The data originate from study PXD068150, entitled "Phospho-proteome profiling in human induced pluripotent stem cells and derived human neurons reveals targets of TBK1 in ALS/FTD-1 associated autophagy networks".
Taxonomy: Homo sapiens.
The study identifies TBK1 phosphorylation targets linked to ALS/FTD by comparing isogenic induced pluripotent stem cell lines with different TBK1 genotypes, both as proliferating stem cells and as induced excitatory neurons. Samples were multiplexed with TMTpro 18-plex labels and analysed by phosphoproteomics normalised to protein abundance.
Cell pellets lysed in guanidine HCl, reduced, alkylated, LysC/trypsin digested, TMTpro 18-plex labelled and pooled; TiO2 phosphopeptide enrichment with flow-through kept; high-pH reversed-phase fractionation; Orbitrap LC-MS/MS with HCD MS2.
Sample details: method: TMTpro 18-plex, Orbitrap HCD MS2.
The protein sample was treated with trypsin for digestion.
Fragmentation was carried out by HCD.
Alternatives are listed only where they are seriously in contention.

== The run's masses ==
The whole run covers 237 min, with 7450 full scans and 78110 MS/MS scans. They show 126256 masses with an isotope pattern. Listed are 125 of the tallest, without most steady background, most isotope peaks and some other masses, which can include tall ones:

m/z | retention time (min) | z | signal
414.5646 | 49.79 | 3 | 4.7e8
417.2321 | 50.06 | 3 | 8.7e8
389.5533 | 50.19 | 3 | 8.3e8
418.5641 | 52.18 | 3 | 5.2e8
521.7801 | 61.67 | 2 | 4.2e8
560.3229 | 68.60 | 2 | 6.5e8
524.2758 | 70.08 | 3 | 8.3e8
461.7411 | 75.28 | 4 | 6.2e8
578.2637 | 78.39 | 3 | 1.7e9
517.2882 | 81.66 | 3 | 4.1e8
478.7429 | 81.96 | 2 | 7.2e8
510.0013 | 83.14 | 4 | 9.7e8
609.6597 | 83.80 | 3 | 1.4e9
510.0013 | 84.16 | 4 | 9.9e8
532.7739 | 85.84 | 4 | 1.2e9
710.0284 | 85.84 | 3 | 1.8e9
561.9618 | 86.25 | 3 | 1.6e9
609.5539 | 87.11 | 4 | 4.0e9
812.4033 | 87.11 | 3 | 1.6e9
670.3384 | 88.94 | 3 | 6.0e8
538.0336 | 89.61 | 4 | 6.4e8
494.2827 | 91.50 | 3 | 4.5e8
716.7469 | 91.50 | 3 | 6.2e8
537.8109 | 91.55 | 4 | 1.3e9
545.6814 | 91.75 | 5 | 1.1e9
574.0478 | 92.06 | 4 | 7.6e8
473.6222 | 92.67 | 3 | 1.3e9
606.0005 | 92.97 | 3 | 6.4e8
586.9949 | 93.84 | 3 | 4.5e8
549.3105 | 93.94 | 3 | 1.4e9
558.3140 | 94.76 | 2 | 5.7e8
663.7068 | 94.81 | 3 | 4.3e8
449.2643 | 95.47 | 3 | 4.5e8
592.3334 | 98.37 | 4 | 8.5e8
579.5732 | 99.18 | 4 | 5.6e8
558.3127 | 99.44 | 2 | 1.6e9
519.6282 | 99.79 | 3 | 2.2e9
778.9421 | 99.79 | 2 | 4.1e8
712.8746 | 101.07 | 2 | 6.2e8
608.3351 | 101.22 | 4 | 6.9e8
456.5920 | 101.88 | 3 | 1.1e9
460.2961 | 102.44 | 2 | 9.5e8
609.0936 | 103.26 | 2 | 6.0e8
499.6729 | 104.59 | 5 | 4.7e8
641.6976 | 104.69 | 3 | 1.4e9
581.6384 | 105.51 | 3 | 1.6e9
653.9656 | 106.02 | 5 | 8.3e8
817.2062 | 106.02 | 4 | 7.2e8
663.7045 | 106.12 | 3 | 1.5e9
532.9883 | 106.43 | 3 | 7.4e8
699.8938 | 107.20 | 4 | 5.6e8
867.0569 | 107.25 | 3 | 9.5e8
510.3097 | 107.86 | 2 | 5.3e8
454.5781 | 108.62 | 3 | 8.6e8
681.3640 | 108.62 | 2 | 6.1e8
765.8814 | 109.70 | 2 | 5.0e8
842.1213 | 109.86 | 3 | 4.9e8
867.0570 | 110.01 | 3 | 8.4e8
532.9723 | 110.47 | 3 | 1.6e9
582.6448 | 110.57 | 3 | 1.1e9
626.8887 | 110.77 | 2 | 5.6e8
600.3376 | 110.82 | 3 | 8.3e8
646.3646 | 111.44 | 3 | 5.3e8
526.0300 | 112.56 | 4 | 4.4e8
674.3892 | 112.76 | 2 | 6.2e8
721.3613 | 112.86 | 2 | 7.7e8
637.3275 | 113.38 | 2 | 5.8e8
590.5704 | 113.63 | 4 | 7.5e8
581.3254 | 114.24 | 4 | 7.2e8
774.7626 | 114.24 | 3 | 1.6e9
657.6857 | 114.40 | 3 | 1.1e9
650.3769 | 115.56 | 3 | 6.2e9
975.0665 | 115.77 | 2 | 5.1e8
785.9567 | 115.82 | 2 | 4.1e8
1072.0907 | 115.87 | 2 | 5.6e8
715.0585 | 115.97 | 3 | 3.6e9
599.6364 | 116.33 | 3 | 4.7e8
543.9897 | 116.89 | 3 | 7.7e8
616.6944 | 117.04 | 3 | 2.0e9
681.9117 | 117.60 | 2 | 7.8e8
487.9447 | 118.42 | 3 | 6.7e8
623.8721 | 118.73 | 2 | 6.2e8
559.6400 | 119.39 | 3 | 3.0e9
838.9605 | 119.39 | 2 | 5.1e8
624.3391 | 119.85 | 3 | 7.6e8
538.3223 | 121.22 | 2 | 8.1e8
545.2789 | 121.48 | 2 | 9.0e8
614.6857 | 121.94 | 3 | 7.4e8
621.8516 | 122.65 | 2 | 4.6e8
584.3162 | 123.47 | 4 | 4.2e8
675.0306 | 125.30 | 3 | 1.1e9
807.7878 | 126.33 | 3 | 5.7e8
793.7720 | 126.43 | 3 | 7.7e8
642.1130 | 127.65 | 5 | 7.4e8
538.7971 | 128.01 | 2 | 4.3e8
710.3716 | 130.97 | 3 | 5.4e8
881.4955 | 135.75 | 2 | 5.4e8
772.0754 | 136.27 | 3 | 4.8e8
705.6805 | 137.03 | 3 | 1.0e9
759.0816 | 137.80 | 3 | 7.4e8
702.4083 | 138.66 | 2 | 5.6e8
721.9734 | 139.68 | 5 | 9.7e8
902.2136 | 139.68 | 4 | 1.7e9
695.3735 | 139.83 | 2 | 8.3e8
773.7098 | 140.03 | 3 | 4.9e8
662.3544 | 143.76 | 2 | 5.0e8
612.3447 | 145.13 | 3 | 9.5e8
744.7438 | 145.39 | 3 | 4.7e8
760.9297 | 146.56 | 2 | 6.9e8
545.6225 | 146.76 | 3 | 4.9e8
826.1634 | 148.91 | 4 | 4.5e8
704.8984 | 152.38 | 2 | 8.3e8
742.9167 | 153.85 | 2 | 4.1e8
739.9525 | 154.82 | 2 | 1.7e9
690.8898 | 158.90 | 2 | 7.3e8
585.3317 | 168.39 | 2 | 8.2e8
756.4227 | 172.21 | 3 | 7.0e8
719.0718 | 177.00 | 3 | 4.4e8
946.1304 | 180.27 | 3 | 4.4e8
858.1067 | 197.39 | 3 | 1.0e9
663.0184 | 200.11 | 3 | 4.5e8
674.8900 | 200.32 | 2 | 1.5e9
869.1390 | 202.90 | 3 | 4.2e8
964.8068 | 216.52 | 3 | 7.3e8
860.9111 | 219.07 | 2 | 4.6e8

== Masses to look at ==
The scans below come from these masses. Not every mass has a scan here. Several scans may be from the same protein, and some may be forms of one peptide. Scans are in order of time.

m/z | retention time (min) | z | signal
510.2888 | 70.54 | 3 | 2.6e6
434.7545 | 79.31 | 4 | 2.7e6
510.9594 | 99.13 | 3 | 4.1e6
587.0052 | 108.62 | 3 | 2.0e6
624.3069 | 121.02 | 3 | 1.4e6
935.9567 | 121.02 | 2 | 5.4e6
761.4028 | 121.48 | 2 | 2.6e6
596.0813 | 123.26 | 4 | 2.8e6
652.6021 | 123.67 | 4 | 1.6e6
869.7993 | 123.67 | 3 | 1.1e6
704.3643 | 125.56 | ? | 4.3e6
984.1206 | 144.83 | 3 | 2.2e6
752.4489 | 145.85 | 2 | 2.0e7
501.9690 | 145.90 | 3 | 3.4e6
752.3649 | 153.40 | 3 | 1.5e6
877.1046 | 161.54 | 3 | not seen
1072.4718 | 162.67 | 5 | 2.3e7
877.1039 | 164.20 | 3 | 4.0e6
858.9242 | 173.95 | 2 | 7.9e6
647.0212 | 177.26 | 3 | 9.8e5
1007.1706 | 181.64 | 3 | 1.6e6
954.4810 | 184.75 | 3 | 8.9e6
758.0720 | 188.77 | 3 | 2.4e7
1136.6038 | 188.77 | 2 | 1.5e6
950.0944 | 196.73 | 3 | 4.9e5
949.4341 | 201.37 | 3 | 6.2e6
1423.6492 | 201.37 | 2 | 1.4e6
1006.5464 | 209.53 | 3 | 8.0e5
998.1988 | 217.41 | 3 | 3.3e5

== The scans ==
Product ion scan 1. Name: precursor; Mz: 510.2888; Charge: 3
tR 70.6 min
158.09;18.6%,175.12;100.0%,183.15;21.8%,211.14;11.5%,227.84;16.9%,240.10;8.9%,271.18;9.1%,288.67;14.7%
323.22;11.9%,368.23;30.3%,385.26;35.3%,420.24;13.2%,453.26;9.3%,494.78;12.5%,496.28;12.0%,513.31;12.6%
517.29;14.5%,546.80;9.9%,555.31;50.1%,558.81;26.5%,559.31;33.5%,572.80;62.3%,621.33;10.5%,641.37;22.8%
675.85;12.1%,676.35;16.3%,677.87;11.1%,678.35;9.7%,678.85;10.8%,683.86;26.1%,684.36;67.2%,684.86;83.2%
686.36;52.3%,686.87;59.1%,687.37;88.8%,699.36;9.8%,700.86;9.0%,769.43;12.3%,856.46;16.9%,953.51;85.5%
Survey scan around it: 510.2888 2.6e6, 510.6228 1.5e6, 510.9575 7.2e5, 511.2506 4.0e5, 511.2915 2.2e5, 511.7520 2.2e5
Peptide: [TMTpro]-DRPSQQQPLR
Posterior probability: 99%
Other candidates: none found
Source protein: Casein kinase I isoform gamma-1 (CSNK1G1, Q9HCP0)
Labelled peaks: y1-NH3+ 158.09, y1+ 175.12, int(PL-CO) 183.15, int(PL) 211.14, y2-NH3+ 271.18, b2++ 288.67, y3-NH3+ 368.23, y3+ 385.26, b1+ 420.24, y4-NH3+ 496.28, y4+ 513.31, y9-NH3++ 546.80, y9++ 555.31, b2-NH3+ 559.31, b7++ 572.80, b8++ 621.33, y5+ 641.37, b9++ 677.87, y6+ 769.43, y7+ 856.46, y8+ 953.51

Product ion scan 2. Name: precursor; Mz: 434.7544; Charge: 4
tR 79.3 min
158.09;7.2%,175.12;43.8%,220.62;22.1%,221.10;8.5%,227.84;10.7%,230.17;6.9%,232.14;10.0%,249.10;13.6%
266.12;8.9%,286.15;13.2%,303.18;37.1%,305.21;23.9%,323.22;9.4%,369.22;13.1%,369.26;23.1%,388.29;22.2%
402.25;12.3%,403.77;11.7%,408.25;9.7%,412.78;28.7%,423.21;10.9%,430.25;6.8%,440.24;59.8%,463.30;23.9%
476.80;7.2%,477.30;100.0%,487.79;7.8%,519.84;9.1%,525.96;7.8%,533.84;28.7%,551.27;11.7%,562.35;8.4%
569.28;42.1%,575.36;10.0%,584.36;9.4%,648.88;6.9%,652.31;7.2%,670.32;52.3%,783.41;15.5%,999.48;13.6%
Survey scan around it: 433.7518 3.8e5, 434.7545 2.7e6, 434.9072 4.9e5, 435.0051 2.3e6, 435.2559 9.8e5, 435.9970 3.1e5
Peptide: [TMTpro]-K[TMTpro]SELTEHQR
Posterior probability: 99%
Other candidates: none found
Source protein: Zinc finger protein 649 (ZNF649, Q9BS31)
Labelled peaks: y1-NH3+ 158.09, y1+ 175.12, y3++ 220.62, int(HQ) 266.12, y2-NH3+ 286.15, y2+ 303.18, intact tag 305.21, b1++ 369.26, b2-H2O++ 403.77, b2++ 412.78, y3-NH3+ 423.21, precursor-H2O++++ 430.25, y3+ 440.24, b3++ 477.30, b4++ 533.84, y4-H2O+ 551.27, y4+ 569.28, b5-H2O++ 575.36, b5++ 584.36, b6++ 648.88, y5-H2O+ 652.31, y5+ 670.32, y6+ 783.41, y8+ 999.48

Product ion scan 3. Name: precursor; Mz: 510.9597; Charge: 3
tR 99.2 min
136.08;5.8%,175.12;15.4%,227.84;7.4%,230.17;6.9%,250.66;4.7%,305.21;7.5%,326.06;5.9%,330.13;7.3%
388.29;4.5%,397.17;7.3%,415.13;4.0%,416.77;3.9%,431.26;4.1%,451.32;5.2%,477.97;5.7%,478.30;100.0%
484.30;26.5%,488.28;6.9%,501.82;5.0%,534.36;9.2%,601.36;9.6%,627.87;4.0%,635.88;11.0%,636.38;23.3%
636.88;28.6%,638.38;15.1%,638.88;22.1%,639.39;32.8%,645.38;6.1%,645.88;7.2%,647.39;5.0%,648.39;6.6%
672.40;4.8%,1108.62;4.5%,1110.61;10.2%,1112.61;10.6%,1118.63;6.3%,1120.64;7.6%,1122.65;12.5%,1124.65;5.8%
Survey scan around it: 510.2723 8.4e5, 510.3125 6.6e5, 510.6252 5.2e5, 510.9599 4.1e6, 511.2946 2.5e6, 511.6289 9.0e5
Peptide: [TMTpro]-GS[Phospho]GLAGPK[TMTpro]R
Posterior probability: 99%
Other candidates: none found
Source protein: Actin-binding protein WASF2 (WASF2, Q9Y6W5)
Labelled peaks: y1+ 175.12, intact tag 305.21, y5++ 416.77, b2-H3PO4+ 431.26, precursor-H3PO4+++ 478.30, b3-H3PO4+ 488.28, y7++ 501.82, b4-H3PO4+ 601.36, b5-H3PO4+ 672.40

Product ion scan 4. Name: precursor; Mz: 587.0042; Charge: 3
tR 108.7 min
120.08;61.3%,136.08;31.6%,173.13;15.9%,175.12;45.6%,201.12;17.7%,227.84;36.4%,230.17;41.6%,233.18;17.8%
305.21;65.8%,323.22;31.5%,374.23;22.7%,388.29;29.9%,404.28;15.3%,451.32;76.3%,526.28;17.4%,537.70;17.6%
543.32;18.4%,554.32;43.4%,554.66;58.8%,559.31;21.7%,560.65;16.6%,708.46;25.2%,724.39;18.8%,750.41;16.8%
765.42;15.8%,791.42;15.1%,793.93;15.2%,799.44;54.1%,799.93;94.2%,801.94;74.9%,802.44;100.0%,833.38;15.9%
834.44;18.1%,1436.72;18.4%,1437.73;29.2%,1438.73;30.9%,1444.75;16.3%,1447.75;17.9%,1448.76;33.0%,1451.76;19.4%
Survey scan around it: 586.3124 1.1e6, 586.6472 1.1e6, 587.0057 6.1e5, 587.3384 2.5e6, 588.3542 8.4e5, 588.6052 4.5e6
Peptide: [TMTpro]-DRFQAEGSLK[TMTpro]
Posterior probability: 60%
Other candidates: another sequence or form [40%]
Source protein: Cell division cycle 7-related protein kinase (CDC7, O00311), if the peptide is right
Labelled peaks: immonium F 120.08, intact tag 305.21, y1+ 451.32, b6++ 526.28, b2-NH3+ 559.31, y4+ 708.46, b4-NH3+ 834.44

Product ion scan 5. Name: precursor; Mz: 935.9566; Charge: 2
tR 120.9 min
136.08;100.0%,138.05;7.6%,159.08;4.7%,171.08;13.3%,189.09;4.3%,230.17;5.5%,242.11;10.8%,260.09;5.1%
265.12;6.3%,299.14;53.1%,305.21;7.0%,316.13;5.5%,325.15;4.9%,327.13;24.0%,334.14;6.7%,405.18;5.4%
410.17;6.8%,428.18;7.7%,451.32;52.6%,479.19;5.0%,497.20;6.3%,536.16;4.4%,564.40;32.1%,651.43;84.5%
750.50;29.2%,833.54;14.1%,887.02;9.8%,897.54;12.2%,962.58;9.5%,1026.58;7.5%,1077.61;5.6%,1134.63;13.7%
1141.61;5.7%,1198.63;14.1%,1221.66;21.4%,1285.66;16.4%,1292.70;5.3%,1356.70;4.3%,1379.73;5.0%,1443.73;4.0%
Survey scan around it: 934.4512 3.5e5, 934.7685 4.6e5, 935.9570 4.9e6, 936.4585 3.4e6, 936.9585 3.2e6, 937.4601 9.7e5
Peptide: YYTSASGDEM[Oxidation]VSLK[TMTpro]
Posterior probability: 99%
Other candidates: none found
Source protein: Heat shock protein HSP 90-alpha (HSP90AA1, P07900)
Labelled peaks: immonium Y 136.08, int(SA) 159.08, int(TS-H2O) 171.08, int(TS) 189.09, int(SGD) 260.09, int(YT) 265.12, a2+ 299.14, intact tag 305.21, b2+ 327.13, int(M[Oxidation]VS) 334.14, b3-H2O+ 410.17, b3+ 428.18, y1+ 451.32, b4-H2O+ 497.20, y2+ 564.40, y3+ 651.43, y4+ 750.50, y5-CH4SO+ 833.54, y5+ 897.54, y6-CH4SO+ 962.58, y6+ 1026.58, y7-CH4SO+ 1077.61, y8-CH4SO+ 1134.63, y7+ 1141.61, y8+ 1198.63, y9-CH4SO+ 1221.66, y9+ 1285.66, y10-CH4SO+ 1292.70, y10+ 1356.70, y11-CH4SO+ 1379.73, y11+ 1443.73

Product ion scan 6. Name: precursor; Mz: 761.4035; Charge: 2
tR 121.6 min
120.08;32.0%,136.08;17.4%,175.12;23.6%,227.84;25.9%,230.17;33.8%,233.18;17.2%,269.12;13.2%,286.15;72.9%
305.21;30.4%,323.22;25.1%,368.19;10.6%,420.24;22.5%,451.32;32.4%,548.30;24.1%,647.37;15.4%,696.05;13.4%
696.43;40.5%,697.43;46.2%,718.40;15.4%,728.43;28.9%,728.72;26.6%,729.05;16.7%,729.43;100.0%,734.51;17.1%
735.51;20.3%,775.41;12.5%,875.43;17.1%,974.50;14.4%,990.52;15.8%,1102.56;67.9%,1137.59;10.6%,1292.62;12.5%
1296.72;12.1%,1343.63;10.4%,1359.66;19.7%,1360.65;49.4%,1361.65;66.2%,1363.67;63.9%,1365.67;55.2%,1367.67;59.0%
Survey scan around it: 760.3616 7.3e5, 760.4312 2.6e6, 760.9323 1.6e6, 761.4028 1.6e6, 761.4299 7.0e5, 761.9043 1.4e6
Peptide: [TMTpro]-DQVANSAFVE[Dehydrated]R
Posterior probability: 90%
Other candidates: none found
Source protein: Heat shock protein HSP 90-alpha (HSP90AA1, P07900)
Labelled peaks: immonium F 120.08, y1+ 175.12, y2-NH3+ 269.12, y2+ 286.15, intact tag 305.21, y3-NH3+ 368.19, b1+ 420.24, b2+ 548.30, b3+ 647.37, b4+ 718.40, y8+ 875.43, y9+ 974.50, b7+ 990.52, y10+ 1102.56, b8+ 1137.59

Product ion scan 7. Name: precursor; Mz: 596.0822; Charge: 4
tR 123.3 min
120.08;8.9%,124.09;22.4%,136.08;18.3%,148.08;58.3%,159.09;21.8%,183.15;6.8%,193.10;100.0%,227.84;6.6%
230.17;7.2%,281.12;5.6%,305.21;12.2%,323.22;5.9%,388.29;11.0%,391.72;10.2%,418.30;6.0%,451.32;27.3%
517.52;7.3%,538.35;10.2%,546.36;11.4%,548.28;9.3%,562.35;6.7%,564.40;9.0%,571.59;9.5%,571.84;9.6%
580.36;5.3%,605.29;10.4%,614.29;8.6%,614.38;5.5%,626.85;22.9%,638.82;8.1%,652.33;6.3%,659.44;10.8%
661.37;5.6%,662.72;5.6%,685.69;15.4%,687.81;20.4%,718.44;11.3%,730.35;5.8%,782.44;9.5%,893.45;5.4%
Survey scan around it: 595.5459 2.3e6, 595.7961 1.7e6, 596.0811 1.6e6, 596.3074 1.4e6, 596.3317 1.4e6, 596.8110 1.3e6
Peptide: [TMTpro]-LQLHES[Phospho]QK[TMTpro]DYK[TMTpro]
Posterior probability: 95%
Other candidates: none found
Source protein: Src substrate cortactin (CTTN, Q14247)
Labelled peaks: immonium Y 136.08, intact tag 305.21, b1+ 418.30, y1+ 451.32, b2+ 546.36, precursor-H3PO4++++ 571.59, precursor-H3PO4++++ isotope 571.84, y2+ 614.38, b3+ 659.44

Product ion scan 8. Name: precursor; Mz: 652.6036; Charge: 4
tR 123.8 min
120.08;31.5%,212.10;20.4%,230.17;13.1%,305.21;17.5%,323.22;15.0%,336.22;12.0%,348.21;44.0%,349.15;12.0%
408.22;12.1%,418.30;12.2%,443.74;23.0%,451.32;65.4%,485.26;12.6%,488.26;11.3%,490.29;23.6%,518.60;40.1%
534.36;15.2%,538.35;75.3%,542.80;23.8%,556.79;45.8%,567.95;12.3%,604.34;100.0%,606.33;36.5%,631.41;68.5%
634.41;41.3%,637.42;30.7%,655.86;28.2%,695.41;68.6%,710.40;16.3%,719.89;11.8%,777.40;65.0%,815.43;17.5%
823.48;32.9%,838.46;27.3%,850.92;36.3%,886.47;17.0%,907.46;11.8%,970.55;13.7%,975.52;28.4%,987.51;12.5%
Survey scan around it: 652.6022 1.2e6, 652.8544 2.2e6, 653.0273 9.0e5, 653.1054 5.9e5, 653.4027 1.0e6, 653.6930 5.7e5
Peptide: [TMTpro]-LYEQHHVVQDM[Oxidation]LVPM[Oxidation]K[TMTpro]
Posterior probability: 99%
Other candidates: none found
Source protein: Delta(24)-sterol reductase (DHCR24, Q15392)
Labelled peaks: intact tag 305.21, y3++ 348.21, b1+ 418.30, y1+ 451.32, b5++ 488.26, b10+++ 518.60, y2-CH4SO+ 534.36, b6++ 556.79, b7++ 606.33, y3-CH4SO+ 631.41, b8++ 655.86, y3+ 695.41, b3+ 710.40, b9++ 719.89, b10++ 777.40, b4+ 838.46, b11++ 850.92, b12++ 907.46, b5+ 975.52
Apparently also in the isolation window: [TMTpro]-GQNPNATFGEVSK[TMTpro], charge 3, m/z 653.03; its peaks: b2+ 490.29, y2+ 538.35, b3+ 604.34, y3+ 637.42, b5+ 815.43, y5+ 823.48, b6+ 886.47, y6+ 970.55, b7+ 987.51

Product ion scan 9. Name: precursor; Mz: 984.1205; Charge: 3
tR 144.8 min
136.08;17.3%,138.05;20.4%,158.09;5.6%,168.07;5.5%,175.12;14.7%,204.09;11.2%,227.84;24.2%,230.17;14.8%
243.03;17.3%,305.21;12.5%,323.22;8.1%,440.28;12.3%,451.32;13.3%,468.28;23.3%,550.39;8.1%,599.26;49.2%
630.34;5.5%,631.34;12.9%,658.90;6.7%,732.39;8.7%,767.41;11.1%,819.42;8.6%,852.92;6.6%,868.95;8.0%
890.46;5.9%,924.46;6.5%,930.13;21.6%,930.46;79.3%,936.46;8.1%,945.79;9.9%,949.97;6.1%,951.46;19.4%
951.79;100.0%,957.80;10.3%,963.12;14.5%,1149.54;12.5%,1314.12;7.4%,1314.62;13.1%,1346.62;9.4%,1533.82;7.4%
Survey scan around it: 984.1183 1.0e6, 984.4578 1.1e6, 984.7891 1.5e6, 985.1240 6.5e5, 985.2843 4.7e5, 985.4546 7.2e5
Peptide: [TMTpro]-YYTSASGDEM[Oxidation]VS[Phospho]LK[TMTpro]DYC[Carbamidomethyl]TR
Posterior probability: 95%
Other candidates: none found
Source protein: Heat shock protein HSP 90-alpha (HSP90AA1, P07900)
Labelled peaks: immonium Y 136.08, y1-NH3+ 158.09, y1+ 175.12, intact tag 305.21, a1+ 440.28, b1+ 468.28, y4+ 599.26, y7++ 630.34, b2+ 631.34, b3+ 732.39, b4+ 819.42, b5+ 890.46, precursor-H3PO4+++ 951.46, b8+ 1149.54

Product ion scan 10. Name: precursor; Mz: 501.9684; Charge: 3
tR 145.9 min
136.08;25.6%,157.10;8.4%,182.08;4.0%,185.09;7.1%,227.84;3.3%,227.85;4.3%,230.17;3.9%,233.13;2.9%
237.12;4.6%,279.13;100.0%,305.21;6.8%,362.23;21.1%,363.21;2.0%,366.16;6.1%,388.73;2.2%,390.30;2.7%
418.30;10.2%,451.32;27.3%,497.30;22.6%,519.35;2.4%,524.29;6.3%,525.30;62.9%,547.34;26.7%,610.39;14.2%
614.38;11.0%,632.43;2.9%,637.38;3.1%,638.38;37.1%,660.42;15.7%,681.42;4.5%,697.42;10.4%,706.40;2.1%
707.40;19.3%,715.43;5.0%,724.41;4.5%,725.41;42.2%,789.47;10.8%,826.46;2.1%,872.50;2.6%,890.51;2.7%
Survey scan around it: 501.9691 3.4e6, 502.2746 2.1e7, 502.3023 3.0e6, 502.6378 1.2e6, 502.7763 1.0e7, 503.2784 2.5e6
Peptide: [TMTpro]-IELETYK[TMTpro]
Posterior probability: 99%
Other candidates: none found
Source protein: Coiled-coil domain-containing protein 6 (CCDC6, Q16204)
Labelled peaks: immonium Y 136.08, intact tag 305.21, a1+ 390.30, b1+ 418.30, y1+ 451.32, a2+ 519.35, b2+ 547.34, y2+ 614.38, a3+ 632.43, b3+ 660.42, y3-H2O+ 697.42, y3+ 715.43, b4+ 789.47, y4-H2O+ 826.46, b5-H2O+ 872.50, b5+ 890.51

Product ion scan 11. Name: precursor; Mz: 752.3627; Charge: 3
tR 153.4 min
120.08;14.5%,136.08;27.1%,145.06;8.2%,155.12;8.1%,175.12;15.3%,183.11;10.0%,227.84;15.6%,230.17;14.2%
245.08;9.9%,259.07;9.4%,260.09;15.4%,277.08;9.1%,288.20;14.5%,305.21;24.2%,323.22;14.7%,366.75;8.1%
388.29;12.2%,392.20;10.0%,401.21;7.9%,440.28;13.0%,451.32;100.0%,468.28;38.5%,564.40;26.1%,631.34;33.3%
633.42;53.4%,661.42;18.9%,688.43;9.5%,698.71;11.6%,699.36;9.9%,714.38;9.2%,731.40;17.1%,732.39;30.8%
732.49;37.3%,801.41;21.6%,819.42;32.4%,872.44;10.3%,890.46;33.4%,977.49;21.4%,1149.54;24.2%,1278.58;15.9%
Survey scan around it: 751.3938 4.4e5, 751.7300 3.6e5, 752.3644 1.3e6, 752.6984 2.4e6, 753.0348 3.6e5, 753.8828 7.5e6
Relative to scan 9, this peptide measures about 695.27 Da lighter. Shared peaks include that scan's b1+, b2+, b3+, b4+, b5+ and b8+.
Peptide: [TMTpro]-YYTSASGDEM[Oxidation]VS[Phospho]LK[TMTpro]
Posterior probability: 99%
Other candidates: none found
Source protein: Heat shock protein HSP 90-alpha (HSP90AA1, P07900)
Labelled peaks: immonium Y 136.08, int(SG) 145.06, int(DE) 245.08, int(EM[Oxidation]-H2O) 259.07, int(SGD) 260.09, int(EM[Oxidation]) 277.08, intact tag 305.21, y4-H3PO4++ 366.75, a1+ 440.28, y1+ 451.32, b1+ 468.28, y2+ 564.40, b2+ 631.34, y3-H3PO4+ 633.42, b3-H2O+ 714.38, y3+ 731.40, b3+ 732.39, y4-H3PO4+ 732.49, b4-H2O+ 801.41, b4+ 819.42, b5-H2O+ 872.44, b5+ 890.46, b6+ 977.49, b8+ 1149.54, b9+ 1278.58

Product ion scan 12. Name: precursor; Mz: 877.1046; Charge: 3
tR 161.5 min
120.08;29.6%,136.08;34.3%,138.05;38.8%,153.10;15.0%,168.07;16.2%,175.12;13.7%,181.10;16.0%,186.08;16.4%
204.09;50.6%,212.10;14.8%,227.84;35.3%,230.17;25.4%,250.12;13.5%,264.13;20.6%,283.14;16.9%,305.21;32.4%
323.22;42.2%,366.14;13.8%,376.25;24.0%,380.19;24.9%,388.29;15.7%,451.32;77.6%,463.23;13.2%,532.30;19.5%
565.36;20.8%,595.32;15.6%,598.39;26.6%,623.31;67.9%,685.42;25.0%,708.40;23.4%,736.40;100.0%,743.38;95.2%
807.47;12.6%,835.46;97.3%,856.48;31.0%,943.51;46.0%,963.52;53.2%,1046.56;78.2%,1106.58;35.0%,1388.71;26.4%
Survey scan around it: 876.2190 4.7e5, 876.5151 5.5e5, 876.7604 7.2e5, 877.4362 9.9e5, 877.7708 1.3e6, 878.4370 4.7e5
Peptide: [TMTpro]-ASC[Carbamidomethyl]LVQT[Phospho]PPGQYSGNSFK[TMTpro]
Posterior probability: 99%
Other candidates: none found
Source protein: Cell division cycle 7-related protein kinase (CDC7, O00311)
Labelled peaks: immonium F 120.08, immonium Y 136.08, int(PGQ) 283.14, intact tag 305.21, b1+ 376.25, int(PPGQ) 380.19, y1+ 451.32, a3+ 595.32, y2+ 598.39, b3+ 623.31, y3+ 685.42, a4+ 708.40, b4+ 736.40, y11++ 743.38, a5+ 807.47, b5+ 835.46, y5+ 856.48, y6+ 943.51, b6+ 963.52, b7-H3PO4+ 1046.56, y7+ 1106.58, y10+ 1388.71

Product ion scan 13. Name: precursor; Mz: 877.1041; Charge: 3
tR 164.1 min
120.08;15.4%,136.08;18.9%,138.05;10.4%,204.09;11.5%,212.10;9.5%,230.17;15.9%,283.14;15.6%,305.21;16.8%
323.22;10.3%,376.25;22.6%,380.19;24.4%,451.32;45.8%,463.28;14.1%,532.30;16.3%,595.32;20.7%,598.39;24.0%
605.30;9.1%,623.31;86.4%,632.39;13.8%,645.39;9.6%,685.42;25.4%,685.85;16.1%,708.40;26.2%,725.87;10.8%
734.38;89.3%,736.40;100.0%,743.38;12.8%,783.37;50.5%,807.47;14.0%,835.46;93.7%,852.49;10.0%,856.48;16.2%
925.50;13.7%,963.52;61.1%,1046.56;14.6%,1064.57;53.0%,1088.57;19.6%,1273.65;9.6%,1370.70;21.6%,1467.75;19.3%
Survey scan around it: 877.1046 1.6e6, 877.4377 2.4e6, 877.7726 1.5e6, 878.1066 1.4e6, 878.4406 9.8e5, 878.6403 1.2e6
Same precursor as scan 12, but 3 min later. A modification may sit on another residue here, which would move the fragments between the two sites. Recurring here: scan 12's b3+, b4+, b5+, b6+, y1+, y2+, y3+ and y5+.
Peptide: [TMTpro]-ASC[Carbamidomethyl]LVQTPPGQYS[Phospho]GNSFK[TMTpro]
Posterior probability: 99%
Other candidates: none found
Source protein: Cell division cycle 7-related protein kinase (CDC7, O00311)
Labelled peaks: immonium F 120.08, immonium Y 136.08, int(PGQ) 283.14, intact tag 305.21, b1+ 376.25, int(PPGQ) 380.19, y1+ 451.32, b2+ 463.28, a3+ 595.32, y2+ 598.39, b3-H2O+ 605.30, b3+ 623.31, y3+ 685.42, y10-H3PO4++ 685.85, a4+ 708.40, y11-H3PO4++ 734.38, b4+ 736.40, y11++ 783.37, a5+ 807.47, b5+ 835.46, y5+ 856.48, y6-H3PO4+ 925.50, b6+ 963.52, b7-H2O+ 1046.56, b7+ 1064.57, y7-H3PO4+ 1088.57, y9-H3PO4+ 1273.65, y10-H3PO4+ 1370.70, y11-H3PO4+ 1467.75

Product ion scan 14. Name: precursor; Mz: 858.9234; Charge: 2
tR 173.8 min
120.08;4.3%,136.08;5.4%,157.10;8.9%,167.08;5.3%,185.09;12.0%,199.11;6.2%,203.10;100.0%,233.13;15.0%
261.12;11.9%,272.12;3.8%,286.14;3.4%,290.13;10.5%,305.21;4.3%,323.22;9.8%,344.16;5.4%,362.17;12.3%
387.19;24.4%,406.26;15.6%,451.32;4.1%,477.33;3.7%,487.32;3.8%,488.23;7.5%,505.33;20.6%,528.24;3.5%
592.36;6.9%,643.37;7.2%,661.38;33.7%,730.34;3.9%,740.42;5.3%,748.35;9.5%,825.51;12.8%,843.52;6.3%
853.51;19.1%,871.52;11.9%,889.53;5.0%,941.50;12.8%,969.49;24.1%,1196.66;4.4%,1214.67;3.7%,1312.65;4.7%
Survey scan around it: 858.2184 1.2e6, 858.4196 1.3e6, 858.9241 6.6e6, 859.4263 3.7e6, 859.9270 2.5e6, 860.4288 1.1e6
Peptide: [TMTpro]-TVSS[Phospho]PIPYTPSPS
Posterior probability: 99%
Other candidates: none found
Source protein: Coiled-coil domain-containing protein 6 (CCDC6, Q16204)
Labelled peaks: immonium Y 136.08, y2-H2O+ 185.09, int(TP) 199.11, y2+ 203.10, int(PY-CO) 233.13, int(PY) 261.12, y3-H2O+ 272.12, int(TPS) 286.14, y3+ 290.13, intact tag 305.21, int(PYT-H2O) 344.16, int(PYT) 362.17, y4+ 387.19, b1+ 406.26, a2+ 477.33, b2-H2O+ 487.32, y5+ 488.23, b2+ 505.33, b3+ 592.36, b4-H3PO4+ 661.38, y7-H2O+ 730.34, y7+ 748.35, b6-H3PO4+ 871.52, a6+ 941.50, b6+ 969.49, b9-H2O+ 1312.65

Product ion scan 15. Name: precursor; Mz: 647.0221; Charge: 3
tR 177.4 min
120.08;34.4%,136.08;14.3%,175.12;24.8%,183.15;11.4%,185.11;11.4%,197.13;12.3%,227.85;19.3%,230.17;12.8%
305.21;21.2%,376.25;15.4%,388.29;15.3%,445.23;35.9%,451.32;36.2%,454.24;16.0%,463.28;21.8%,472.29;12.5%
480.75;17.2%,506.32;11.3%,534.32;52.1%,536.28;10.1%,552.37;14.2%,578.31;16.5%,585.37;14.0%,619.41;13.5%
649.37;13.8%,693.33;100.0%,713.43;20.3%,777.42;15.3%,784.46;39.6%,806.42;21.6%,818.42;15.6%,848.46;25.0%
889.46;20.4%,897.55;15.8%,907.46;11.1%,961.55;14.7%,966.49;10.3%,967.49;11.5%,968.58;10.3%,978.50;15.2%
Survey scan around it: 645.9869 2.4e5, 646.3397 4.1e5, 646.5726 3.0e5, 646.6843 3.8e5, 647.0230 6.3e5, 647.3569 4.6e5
Peptide: [TMTpro]-ASDDLTALAQIM[Oxidation]TIR
Posterior probability: 99%
Other candidates: none found
Source protein: Cell division cycle 7-related protein kinase (CDC7, O00311)
Labelled peaks: y1+ 175.12, intact tag 305.21, b1+ 376.25, b2+ 463.28, y4-CH4SO+ 472.29, y4+ 536.28, b3+ 578.31, y5-CH4SO+ 585.37, y5+ 649.37, b4+ 693.33, y6-CH4SO+ 713.43, y6+ 777.42, y7-CH4SO+ 784.46, b5+ 806.42, y7+ 848.46, b6-H2O+ 889.46, y8-CH4SO+ 897.55, b6+ 907.46, y8+ 961.55, y9-CH4SO+ 968.58, b7+ 978.50

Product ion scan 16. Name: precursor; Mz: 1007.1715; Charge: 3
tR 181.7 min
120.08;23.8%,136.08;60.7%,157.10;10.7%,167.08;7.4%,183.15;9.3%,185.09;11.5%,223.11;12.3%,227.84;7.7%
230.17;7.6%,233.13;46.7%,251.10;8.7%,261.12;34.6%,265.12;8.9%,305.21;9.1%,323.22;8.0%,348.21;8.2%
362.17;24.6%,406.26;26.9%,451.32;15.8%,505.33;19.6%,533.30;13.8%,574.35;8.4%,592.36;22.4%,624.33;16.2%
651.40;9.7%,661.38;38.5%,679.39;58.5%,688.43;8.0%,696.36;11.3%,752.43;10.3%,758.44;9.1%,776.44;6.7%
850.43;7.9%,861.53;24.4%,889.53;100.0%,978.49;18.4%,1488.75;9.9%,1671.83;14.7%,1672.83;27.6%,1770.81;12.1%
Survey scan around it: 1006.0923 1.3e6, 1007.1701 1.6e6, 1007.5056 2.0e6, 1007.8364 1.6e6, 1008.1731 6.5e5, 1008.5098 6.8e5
Peptide: [TMTpro]-TVSSPIPYTPSPSSSRPIS[Phospho]PGLSYAS
Posterior probability: 30%
Other candidates: [TMTpro]-TVSSPIPYT[Phospho]PSPSSSRPISPGLSYAS [20%]; [TMTpro]-TVSSPIPY[Phospho]TPSPSSSRPISPGLSYAS [15%]; [TMTpro]-TVSSPIPYTPS[Phospho]PSSSRPISPGLSYAS [10%]; another sequence or form [25%]
The doubt is over which residue is modified.
Source protein: Coiled-coil domain-containing protein 6 (CCDC6, Q16204), if the peptide is right
Labelled peaks for the first candidate: immonium Y 136.08, int(SP-CO) 157.10, int(SP-H2O) 167.08, int(SP) 185.09, int(SY-CO) 223.11, int(PY-CO) 233.13, int(SY) 251.10, int(PY) 261.12, int(YT) 265.12, intact tag 305.21, int(PYT) 362.17, b1+ 406.26, b2+ 505.33, b3-H2O+ 574.35, b3+ 592.36, a4+ 651.40, b4-H2O+ 661.38, b4+ 679.39, b5-H2O+ 758.44, b5+ 776.44, a6+ 861.53, b6+ 889.53, y17-H3PO4+ 1671.83, y17-H3PO4+ isotope 1672.83

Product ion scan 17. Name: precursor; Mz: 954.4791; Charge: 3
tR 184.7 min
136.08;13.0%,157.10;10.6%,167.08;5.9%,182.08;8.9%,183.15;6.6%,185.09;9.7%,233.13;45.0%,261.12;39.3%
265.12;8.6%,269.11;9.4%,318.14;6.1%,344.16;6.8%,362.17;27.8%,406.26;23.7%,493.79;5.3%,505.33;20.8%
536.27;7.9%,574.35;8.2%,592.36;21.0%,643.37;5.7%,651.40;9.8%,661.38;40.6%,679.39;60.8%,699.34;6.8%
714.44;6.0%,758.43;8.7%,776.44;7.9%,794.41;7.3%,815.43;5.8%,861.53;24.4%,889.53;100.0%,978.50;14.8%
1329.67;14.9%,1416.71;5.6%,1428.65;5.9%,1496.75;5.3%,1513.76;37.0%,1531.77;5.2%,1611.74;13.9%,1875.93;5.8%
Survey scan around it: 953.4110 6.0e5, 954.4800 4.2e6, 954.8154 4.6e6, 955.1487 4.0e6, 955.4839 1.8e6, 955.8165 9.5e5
Against scan 14, the neutral mass is about 1144.58 Da heavier. The peaks in common include scan 14's b1+, b2+ and b3+.
Peptide: [TMTpro]-TVSSPIPYTPSPSSSRPIS[Phospho]PGLSY
Posterior probability: 75%
Other candidates: [TMTpro]-TVSSPIPYTPSPSSS[Phospho]RPISPGLSY [10%]; [TMTpro]-TVSSPIPYTPSPSS[Phospho]SRPISPGLSY [5%]; [TMTpro]-TVSSPIPYTPSPS[Phospho]SSRPISPGLSY [5%]
The doubt is over which residue is modified.
Source protein: Coiled-coil domain-containing protein 6 (CCDC6, Q16204)
Labelled peaks for the first candidate: immonium Y 136.08, int(SP-CO) 157.10, int(SP-H2O) 167.08, y1+ 182.08, int(SP) 185.09, int(PY-CO) 233.13, int(PY) 261.12, int(YT) 265.12, y2+ 269.11, int(PYT-H2O) 344.16, int(PYT) 362.17, b1+ 406.26, b2+ 505.33, y5+ 536.27, b3-H2O+ 574.35, b3+ 592.36, a4+ 651.40, b4-H2O+ 661.38, b4+ 679.39, b5-H2O+ 758.43, b5+ 776.44, y8-H3PO4+ 815.43, a6+ 861.53, b6+ 889.53, y13-H3PO4+ 1329.67, y14-H3PO4+ 1416.71, y15-H3PO4+ 1513.76, y15+ 1611.74

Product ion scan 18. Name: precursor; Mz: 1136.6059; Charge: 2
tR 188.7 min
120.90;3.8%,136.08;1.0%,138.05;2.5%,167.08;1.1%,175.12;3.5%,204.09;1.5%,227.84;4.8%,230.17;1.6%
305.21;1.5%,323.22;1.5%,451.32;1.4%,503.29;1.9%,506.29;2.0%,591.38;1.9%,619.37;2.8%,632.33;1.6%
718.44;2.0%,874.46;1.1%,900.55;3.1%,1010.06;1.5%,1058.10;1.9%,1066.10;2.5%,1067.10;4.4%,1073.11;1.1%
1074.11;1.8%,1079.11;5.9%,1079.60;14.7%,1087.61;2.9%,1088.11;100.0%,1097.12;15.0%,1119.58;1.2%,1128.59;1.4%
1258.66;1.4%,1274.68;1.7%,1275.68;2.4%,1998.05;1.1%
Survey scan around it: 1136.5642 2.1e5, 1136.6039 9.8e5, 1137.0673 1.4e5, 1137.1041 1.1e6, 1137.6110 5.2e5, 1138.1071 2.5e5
Peptide: [TMTpro]-SGGIVIS[Phospho]PFRLEELTNR
Posterior probability: 90%
Other candidates: none found
Source protein: Coiled-coil domain-containing protein 6 (CCDC6, Q16204)
Labelled peaks: y1+ 175.12, intact tag 305.21, y4+ 503.29, b3+ 506.29, a4+ 591.38, b4+ 619.37, y5+ 632.33, b5+ 718.44, y7+ 874.46, b7-H3PO4+ 900.55, precursor-H3PO4++ 1087.61, y10+ 1274.68, y10+ isotope 1275.68

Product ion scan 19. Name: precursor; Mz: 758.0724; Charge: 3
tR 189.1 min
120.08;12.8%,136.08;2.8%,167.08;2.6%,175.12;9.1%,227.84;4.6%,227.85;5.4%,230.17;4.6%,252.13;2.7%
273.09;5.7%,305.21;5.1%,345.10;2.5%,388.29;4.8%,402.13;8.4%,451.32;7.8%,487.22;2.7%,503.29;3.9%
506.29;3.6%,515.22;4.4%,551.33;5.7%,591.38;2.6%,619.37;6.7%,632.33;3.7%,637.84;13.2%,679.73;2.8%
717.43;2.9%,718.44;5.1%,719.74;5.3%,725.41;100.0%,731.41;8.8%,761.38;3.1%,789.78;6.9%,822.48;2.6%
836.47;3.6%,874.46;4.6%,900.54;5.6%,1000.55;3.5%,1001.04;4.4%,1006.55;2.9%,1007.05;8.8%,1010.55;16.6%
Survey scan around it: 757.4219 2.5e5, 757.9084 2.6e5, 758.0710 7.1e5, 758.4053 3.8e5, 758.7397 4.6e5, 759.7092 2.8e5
The same neutral mass as scan 18, in a different charge state and at about the same time. Shared peaks include scan 18's b3+, b4+, b5+, y1+, y4+, y5+ and y7+.
Peptide: [TMTpro]-SGGIVIS[Phospho]PFRLEELTNR
Posterior probability: 99%
Other candidates: none found
Source protein: Coiled-coil domain-containing protein 6 (CCDC6, Q16204)
Labelled peaks: immonium F 120.08, y1+ 175.12, intact tag 305.21, y4+ 503.29, b3+ 506.29, a4+ 591.38, b4+ 619.37, y5+ 632.33, y10++ 637.84, b5+ 718.44, precursor-H3PO4+++ 725.41, y6+ 761.38, b13-H3PO4++ 836.47, y7+ 874.46, b7-H3PO4+ 900.54, b16-H3PO4++ 1000.55

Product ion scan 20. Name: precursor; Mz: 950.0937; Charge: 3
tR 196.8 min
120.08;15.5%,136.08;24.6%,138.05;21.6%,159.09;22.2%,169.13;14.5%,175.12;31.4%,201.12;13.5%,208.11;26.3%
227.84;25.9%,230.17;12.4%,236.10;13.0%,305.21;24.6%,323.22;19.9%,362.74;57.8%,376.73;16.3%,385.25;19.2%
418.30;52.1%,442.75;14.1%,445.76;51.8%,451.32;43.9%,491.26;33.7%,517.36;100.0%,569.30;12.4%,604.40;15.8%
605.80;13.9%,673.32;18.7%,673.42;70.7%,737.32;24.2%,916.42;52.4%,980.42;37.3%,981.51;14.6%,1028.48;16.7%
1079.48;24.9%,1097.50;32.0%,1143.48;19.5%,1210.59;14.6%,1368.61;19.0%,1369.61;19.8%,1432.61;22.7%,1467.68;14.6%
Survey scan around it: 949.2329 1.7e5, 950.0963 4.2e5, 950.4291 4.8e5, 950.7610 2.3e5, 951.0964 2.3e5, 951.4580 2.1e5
Peptide: [TMTpro]-LVTS[Phospho]PC[Carbamidomethyl]C[Carbamidomethyl]IVTSTYGWTANM[Oxidation]ER with an M+2 precursor
Posterior probability: 70%
Other candidates: [TMTpro]-LVT[Phospho]SPC[Carbamidomethyl]C[Carbamidomethyl]IVTSTYGWTANM[Oxidation]ER with an M+2 precursor [5%]; another sequence or form [25%]
The doubt is over which residue is modified.
Source protein: Heat shock protein HSP 90-alpha (HSP90AA1, P07900), if the peptide is right
Labelled peaks for the first candidate: immonium Y 136.08, immonium W 159.09, y1+ 175.12, intact tag 305.21, b1+ 418.30, b2+ 517.36, y6-CH4SO+ 673.32, y6+ 737.32, y8-CH4SO+ 916.42, y8+ 980.42, y9-CH4SO+ 1079.48, y9+ 1143.48, y12-CH4SO+ 1368.61, y12-CH4SO+ isotope 1369.61, y12+ 1432.61, y13-CH4SO+ 1467.68

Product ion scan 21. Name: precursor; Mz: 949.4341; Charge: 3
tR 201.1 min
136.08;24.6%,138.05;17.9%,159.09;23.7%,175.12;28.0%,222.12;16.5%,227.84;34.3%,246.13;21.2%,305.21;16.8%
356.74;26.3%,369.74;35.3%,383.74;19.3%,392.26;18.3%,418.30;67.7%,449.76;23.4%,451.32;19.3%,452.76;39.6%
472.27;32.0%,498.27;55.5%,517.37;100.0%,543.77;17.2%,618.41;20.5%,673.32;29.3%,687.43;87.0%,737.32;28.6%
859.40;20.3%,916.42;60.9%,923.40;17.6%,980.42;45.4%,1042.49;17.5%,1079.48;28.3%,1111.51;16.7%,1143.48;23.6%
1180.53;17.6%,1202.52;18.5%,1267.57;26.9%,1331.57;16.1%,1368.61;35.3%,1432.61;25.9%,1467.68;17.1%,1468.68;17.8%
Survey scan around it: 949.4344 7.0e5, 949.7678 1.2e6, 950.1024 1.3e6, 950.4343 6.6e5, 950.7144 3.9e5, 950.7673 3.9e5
Peptide: [TMTpro]-LVTS[Phospho]PC[Carbamidomethyl]C[Carbamidomethyl]IVTSTYGWTANM[Oxidation]ER
Posterior probability: 99%
Other candidates: none found
Source protein: Heat shock protein HSP 90-alpha (HSP90AA1, P07900)
Labelled peaks: immonium Y 136.08, immonium W 159.09, y1+ 175.12, intact tag 305.21, b1+ 418.30, b2+ 517.37, b3+ 618.41, y6-CH4SO+ 673.32, b4-H3PO4+ 687.43, y6+ 737.32, y7-CH4SO+ 859.40, y8-CH4SO+ 916.42, y7+ 923.40, y8+ 980.42, b6+ 1042.49, y9-CH4SO+ 1079.48, y9+ 1143.48, y10-CH4SO+ 1180.53, b7+ 1202.52, y11-CH4SO+ 1267.57, y11+ 1331.57, y12-CH4SO+ 1368.61, y12+ 1432.61, y13-CH4SO+ 1467.68, y13-CH4SO+ isotope 1468.68

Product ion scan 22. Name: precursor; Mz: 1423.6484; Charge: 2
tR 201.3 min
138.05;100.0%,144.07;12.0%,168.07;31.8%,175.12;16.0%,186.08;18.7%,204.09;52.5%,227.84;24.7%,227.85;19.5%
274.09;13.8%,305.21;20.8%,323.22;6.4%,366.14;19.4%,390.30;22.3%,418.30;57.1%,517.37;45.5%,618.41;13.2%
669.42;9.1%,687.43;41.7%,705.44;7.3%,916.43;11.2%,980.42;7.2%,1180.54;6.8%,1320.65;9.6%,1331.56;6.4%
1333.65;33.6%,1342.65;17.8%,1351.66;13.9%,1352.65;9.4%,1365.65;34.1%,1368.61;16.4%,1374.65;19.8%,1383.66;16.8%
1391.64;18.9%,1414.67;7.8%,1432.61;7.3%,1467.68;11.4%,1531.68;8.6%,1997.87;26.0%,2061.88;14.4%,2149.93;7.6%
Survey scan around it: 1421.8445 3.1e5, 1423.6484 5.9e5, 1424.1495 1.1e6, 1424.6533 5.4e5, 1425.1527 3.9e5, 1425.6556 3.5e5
Same neutral mass as scan 21, at another charge and at about the same time. Shared peaks include scan 21's b1+, b2+, b3+, y1+, y8+, y11+ and y12+.
Peptide: [TMTpro]-LVTS[Phospho]PC[Carbamidomethyl]C[Carbamidomethyl]IVTSTYGWTANM[Oxidation]ER
Posterior probability: 90%
Other candidates: none found
Source protein: Heat shock protein HSP 90-alpha (HSP90AA1, P07900)
Labelled peaks: y1+ 175.12, intact tag 305.21, a1+ 390.30, b1+ 418.30, b2+ 517.37, b3+ 618.41, b4-H3PO4+ 687.43, y8-CH4SO+ 916.43, y8+ 980.42, y10-CH4SO+ 1180.54, y11+ 1331.56, y12-CH4SO+ 1368.61, precursor-H3PO4++ 1374.65, precursor-CH4SO++ 1391.64, b9+ 1414.67, y12+ 1432.61, y13-CH4SO+ 1467.68, y13+ 1531.68, y17-CH4SO+ 1997.87, y17+ 2061.88

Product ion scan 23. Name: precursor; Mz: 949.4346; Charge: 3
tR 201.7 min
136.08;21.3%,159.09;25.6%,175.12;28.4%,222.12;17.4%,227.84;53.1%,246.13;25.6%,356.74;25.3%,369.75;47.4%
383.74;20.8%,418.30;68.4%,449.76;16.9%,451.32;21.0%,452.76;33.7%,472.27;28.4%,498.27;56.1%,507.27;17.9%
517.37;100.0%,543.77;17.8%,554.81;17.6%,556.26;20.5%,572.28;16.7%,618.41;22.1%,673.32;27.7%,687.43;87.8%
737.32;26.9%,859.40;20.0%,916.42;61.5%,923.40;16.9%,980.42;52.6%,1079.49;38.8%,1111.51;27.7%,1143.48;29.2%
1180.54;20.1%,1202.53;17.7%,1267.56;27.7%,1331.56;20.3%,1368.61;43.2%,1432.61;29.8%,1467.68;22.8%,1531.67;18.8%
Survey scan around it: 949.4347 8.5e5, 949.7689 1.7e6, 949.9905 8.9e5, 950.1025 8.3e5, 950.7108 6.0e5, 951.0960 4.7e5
The same neutral mass as scan 22, in a different charge state and at about the same time. Shared peaks include that scan's b1+, b2+, b3+, y1+, y8+, y11+, y12+ and y13+.
Peptide: [TMTpro]-LVTS[Phospho]PC[Carbamidomethyl]C[Carbamidomethyl]IVTSTYGWTANM[Oxidation]ER
Posterior probability: 99%
Other candidates: none found
Source protein: Heat shock protein HSP 90-alpha (HSP90AA1, P07900)
Labelled peaks: immonium Y 136.08, immonium W 159.09, y1+ 175.12, b1+ 418.30, b2+ 517.37, y5-CH4SO+ 572.28, b3+ 618.41, y6-CH4SO+ 673.32, b4-H3PO4+ 687.43, y6+ 737.32, y7-CH4SO+ 859.40, y8-CH4SO+ 916.42, y7+ 923.40, y8+ 980.42, y9-CH4SO+ 1079.49, y9+ 1143.48, y10-CH4SO+ 1180.54, b7+ 1202.53, y11-CH4SO+ 1267.56, y11+ 1331.56, y12-CH4SO+ 1368.61, y12+ 1432.61, y13-CH4SO+ 1467.68, y13+ 1531.67

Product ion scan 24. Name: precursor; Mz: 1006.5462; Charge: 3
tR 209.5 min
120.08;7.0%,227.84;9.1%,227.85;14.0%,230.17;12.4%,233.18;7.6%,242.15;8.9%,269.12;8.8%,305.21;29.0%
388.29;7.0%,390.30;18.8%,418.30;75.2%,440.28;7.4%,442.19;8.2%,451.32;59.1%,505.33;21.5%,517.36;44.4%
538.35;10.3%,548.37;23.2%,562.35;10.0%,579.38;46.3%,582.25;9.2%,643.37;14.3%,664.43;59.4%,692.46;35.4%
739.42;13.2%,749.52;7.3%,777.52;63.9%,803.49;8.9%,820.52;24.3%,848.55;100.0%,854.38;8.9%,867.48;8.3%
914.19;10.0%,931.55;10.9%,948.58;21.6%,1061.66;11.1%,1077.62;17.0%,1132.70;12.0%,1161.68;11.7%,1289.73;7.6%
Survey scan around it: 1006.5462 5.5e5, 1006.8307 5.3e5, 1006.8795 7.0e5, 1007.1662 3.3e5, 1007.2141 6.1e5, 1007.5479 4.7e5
Peptide: [TMTpro]-IVFIAPTDQGT[Phospho]QTEALQQLQK[TMTpro]
Posterior probability: 55%
Other candidates: [TMTpro]-IVFIAPTDQGTQT[Phospho]EALQQLQK[TMTpro] [45%]
The doubt is over which residue is modified.
Source protein: 55 kDa erythrocyte membrane protein (MPP1, Q00013)
Labelled peaks for the first candidate: immonium F 120.08, int(LQ) 242.15, intact tag 305.21, a1+ 390.30, b1+ 418.30, int(PTDQ) 442.19, y1+ 451.32, b2+ 517.36, y2-NH3+ 562.35, y2+ 579.38, b3+ 664.43, y3+ 692.46, a4+ 749.52, b4+ 777.52, y4-NH3+ 803.49, y4+ 820.52, b5+ 848.55, y5-NH3+ 931.55, y5+ 948.58, y6+ 1061.66, y7+ 1132.70, b8+ 1161.68, b9+ 1289.73

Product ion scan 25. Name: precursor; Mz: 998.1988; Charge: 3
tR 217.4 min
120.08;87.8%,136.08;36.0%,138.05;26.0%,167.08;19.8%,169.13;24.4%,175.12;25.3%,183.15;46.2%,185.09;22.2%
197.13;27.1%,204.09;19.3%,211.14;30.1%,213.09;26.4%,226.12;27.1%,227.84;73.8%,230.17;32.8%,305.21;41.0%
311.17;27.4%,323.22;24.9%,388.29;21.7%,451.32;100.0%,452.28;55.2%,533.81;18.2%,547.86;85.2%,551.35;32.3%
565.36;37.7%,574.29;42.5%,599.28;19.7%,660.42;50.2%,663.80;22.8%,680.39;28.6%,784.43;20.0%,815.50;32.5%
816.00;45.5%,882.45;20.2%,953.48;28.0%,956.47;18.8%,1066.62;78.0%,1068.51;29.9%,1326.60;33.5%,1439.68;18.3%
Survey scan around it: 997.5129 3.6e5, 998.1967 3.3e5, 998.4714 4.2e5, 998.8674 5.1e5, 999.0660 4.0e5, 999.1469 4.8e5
Peptide: [TMTpro]-FVESDADEELLFNIPFTGNVK[TMTpro]
Posterior probability: 98%
Other candidates: none found
Source protein: PITH domain-containing protein 1 (PITHD1, Q9GZP4)
Labelled peaks: immonium F 120.08, intact tag 305.21, y1+ 451.32, b1+ 452.28, y7++ 533.81, b2+ 551.35, b3+ 680.39, b5+ 882.45, b6+ 953.48, y7+ 1066.62, b7+ 1068.51, b9+ 1326.60, b10+ 1439.68

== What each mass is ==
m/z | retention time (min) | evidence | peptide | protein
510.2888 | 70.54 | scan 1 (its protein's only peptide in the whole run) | [TMTpro]-DRPSQQQPLR | CSNK1G1 (rests on one peptide)
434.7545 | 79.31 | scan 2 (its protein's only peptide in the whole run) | [TMTpro]-K[TMTpro]SELTEHQR | ZNF649 (rests on one peptide)
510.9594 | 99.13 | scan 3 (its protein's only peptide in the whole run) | [TMTpro]-GS[Phospho]GLAGPK[TMTpro]R | WASF2 (rests on one peptide)
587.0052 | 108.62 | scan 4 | [TMTpro]-DRFQAEGSLK[TMTpro] (uncertain) | CDC7, if the peptide is right
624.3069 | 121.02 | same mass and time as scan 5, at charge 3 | YYTSASGDEM[Oxidation]VSLK[TMTpro] | HSP90AA1
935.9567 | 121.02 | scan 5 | YYTSASGDEM[Oxidation]VSLK[TMTpro] | HSP90AA1
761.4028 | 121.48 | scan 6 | [TMTpro]-DQVANSAFVE[Dehydrated]R | HSP90AA1
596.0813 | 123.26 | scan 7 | [TMTpro]-LQLHES[Phospho]QK[TMTpro]DYK[TMTpro] | CTTN
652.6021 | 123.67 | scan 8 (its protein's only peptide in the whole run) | [TMTpro]-LYEQHHVVQDM[Oxidation]LVPM[Oxidation]K[TMTpro] | DHCR24 (rests on one peptide)
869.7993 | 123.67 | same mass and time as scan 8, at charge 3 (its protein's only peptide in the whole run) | [TMTpro]-LYEQHHVVQDM[Oxidation]LVPM[Oxidation]K[TMTpro] | DHCR24 (rests on one peptide)
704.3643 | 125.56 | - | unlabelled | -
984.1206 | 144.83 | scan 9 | [TMTpro]-YYTSASGDEM[Oxidation]VS[Phospho]LK[TMTpro]DYC[Carbamidomethyl]TR | HSP90AA1
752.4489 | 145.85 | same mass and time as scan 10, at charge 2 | [TMTpro]-IELETYK[TMTpro] | CCDC6
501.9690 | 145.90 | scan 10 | [TMTpro]-IELETYK[TMTpro] | CCDC6
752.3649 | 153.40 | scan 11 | [TMTpro]-YYTSASGDEM[Oxidation]VS[Phospho]LK[TMTpro] | HSP90AA1
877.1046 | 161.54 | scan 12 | [TMTpro]-ASC[Carbamidomethyl]LVQT[Phospho]PPGQYSGNSFK[TMTpro] | CDC7
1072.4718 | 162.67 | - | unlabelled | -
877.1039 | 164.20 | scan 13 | [TMTpro]-ASC[Carbamidomethyl]LVQTPPGQYS[Phospho]GNSFK[TMTpro] | CDC7
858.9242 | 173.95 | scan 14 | [TMTpro]-TVSS[Phospho]PIPYTPSPS | CCDC6
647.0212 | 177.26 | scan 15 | [TMTpro]-ASDDLTALAQIM[Oxidation]TIR | CDC7
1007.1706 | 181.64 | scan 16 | [TMTpro]-TVSSPIPYTPSPSSSRPIS[Phospho]PGLSYAS (only a guess) | CCDC6, if the peptide is right
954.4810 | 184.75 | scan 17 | [TMTpro]-TVSSPIPYTPSPSSSRPIS[Phospho]PGLSY (site uncertain) | CCDC6
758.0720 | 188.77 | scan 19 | [TMTpro]-SGGIVIS[Phospho]PFRLEELTNR | CCDC6
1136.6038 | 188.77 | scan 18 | [TMTpro]-SGGIVIS[Phospho]PFRLEELTNR | CCDC6
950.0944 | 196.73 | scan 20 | [TMTpro]-LVTS[Phospho]PC[Carbamidomethyl]C[Carbamidomethyl]IVTSTYGWTANM[Oxidation]ER with an M+2 precursor (uncertain) | HSP90AA1, if the peptide is right
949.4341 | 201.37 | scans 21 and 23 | [TMTpro]-LVTS[Phospho]PC[Carbamidomethyl]C[Carbamidomethyl]IVTSTYGWTANM[Oxidation]ER | HSP90AA1
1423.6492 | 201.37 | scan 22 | [TMTpro]-LVTS[Phospho]PC[Carbamidomethyl]C[Carbamidomethyl]IVTSTYGWTANM[Oxidation]ER | HSP90AA1
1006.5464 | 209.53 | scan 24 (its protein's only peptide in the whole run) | [TMTpro]-IVFIAPTDQGT[Phospho]QTEALQQLQK[TMTpro] (site uncertain) | MPP1 (rests on one peptide)
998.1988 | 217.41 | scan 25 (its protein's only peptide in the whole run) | [TMTpro]-FVESDADEELLFNIPFTGNVK[TMTpro] | PITHD1 (rests on one peptide)

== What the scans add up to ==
- Scans 5, 6, 9, 11, 21, 22 and 23: 4 peptides of Heat shock protein HSP 90-alpha (HSP90AA1, P07900). These scans cover residues 465-483, 500-510 and 592-612 of its 732 residues. Scan 20 may belong here too.
- Scans 10, 14, 17, 18 and 19: 4 peptides of Coiled-coil domain-containing protein 6 (CCDC6, Q16204). These scans cover residues 46-62, 75-81 and 349-372 of its 474 residues. Scan 16 may belong here too.
- Scans 12, 13 and 15: 2 peptides of Cell division cycle 7-related protein kinase (CDC7, O00311). These scans cover residues 417-431 and 497-514 of its 574 residues. Scan 4 may belong here too.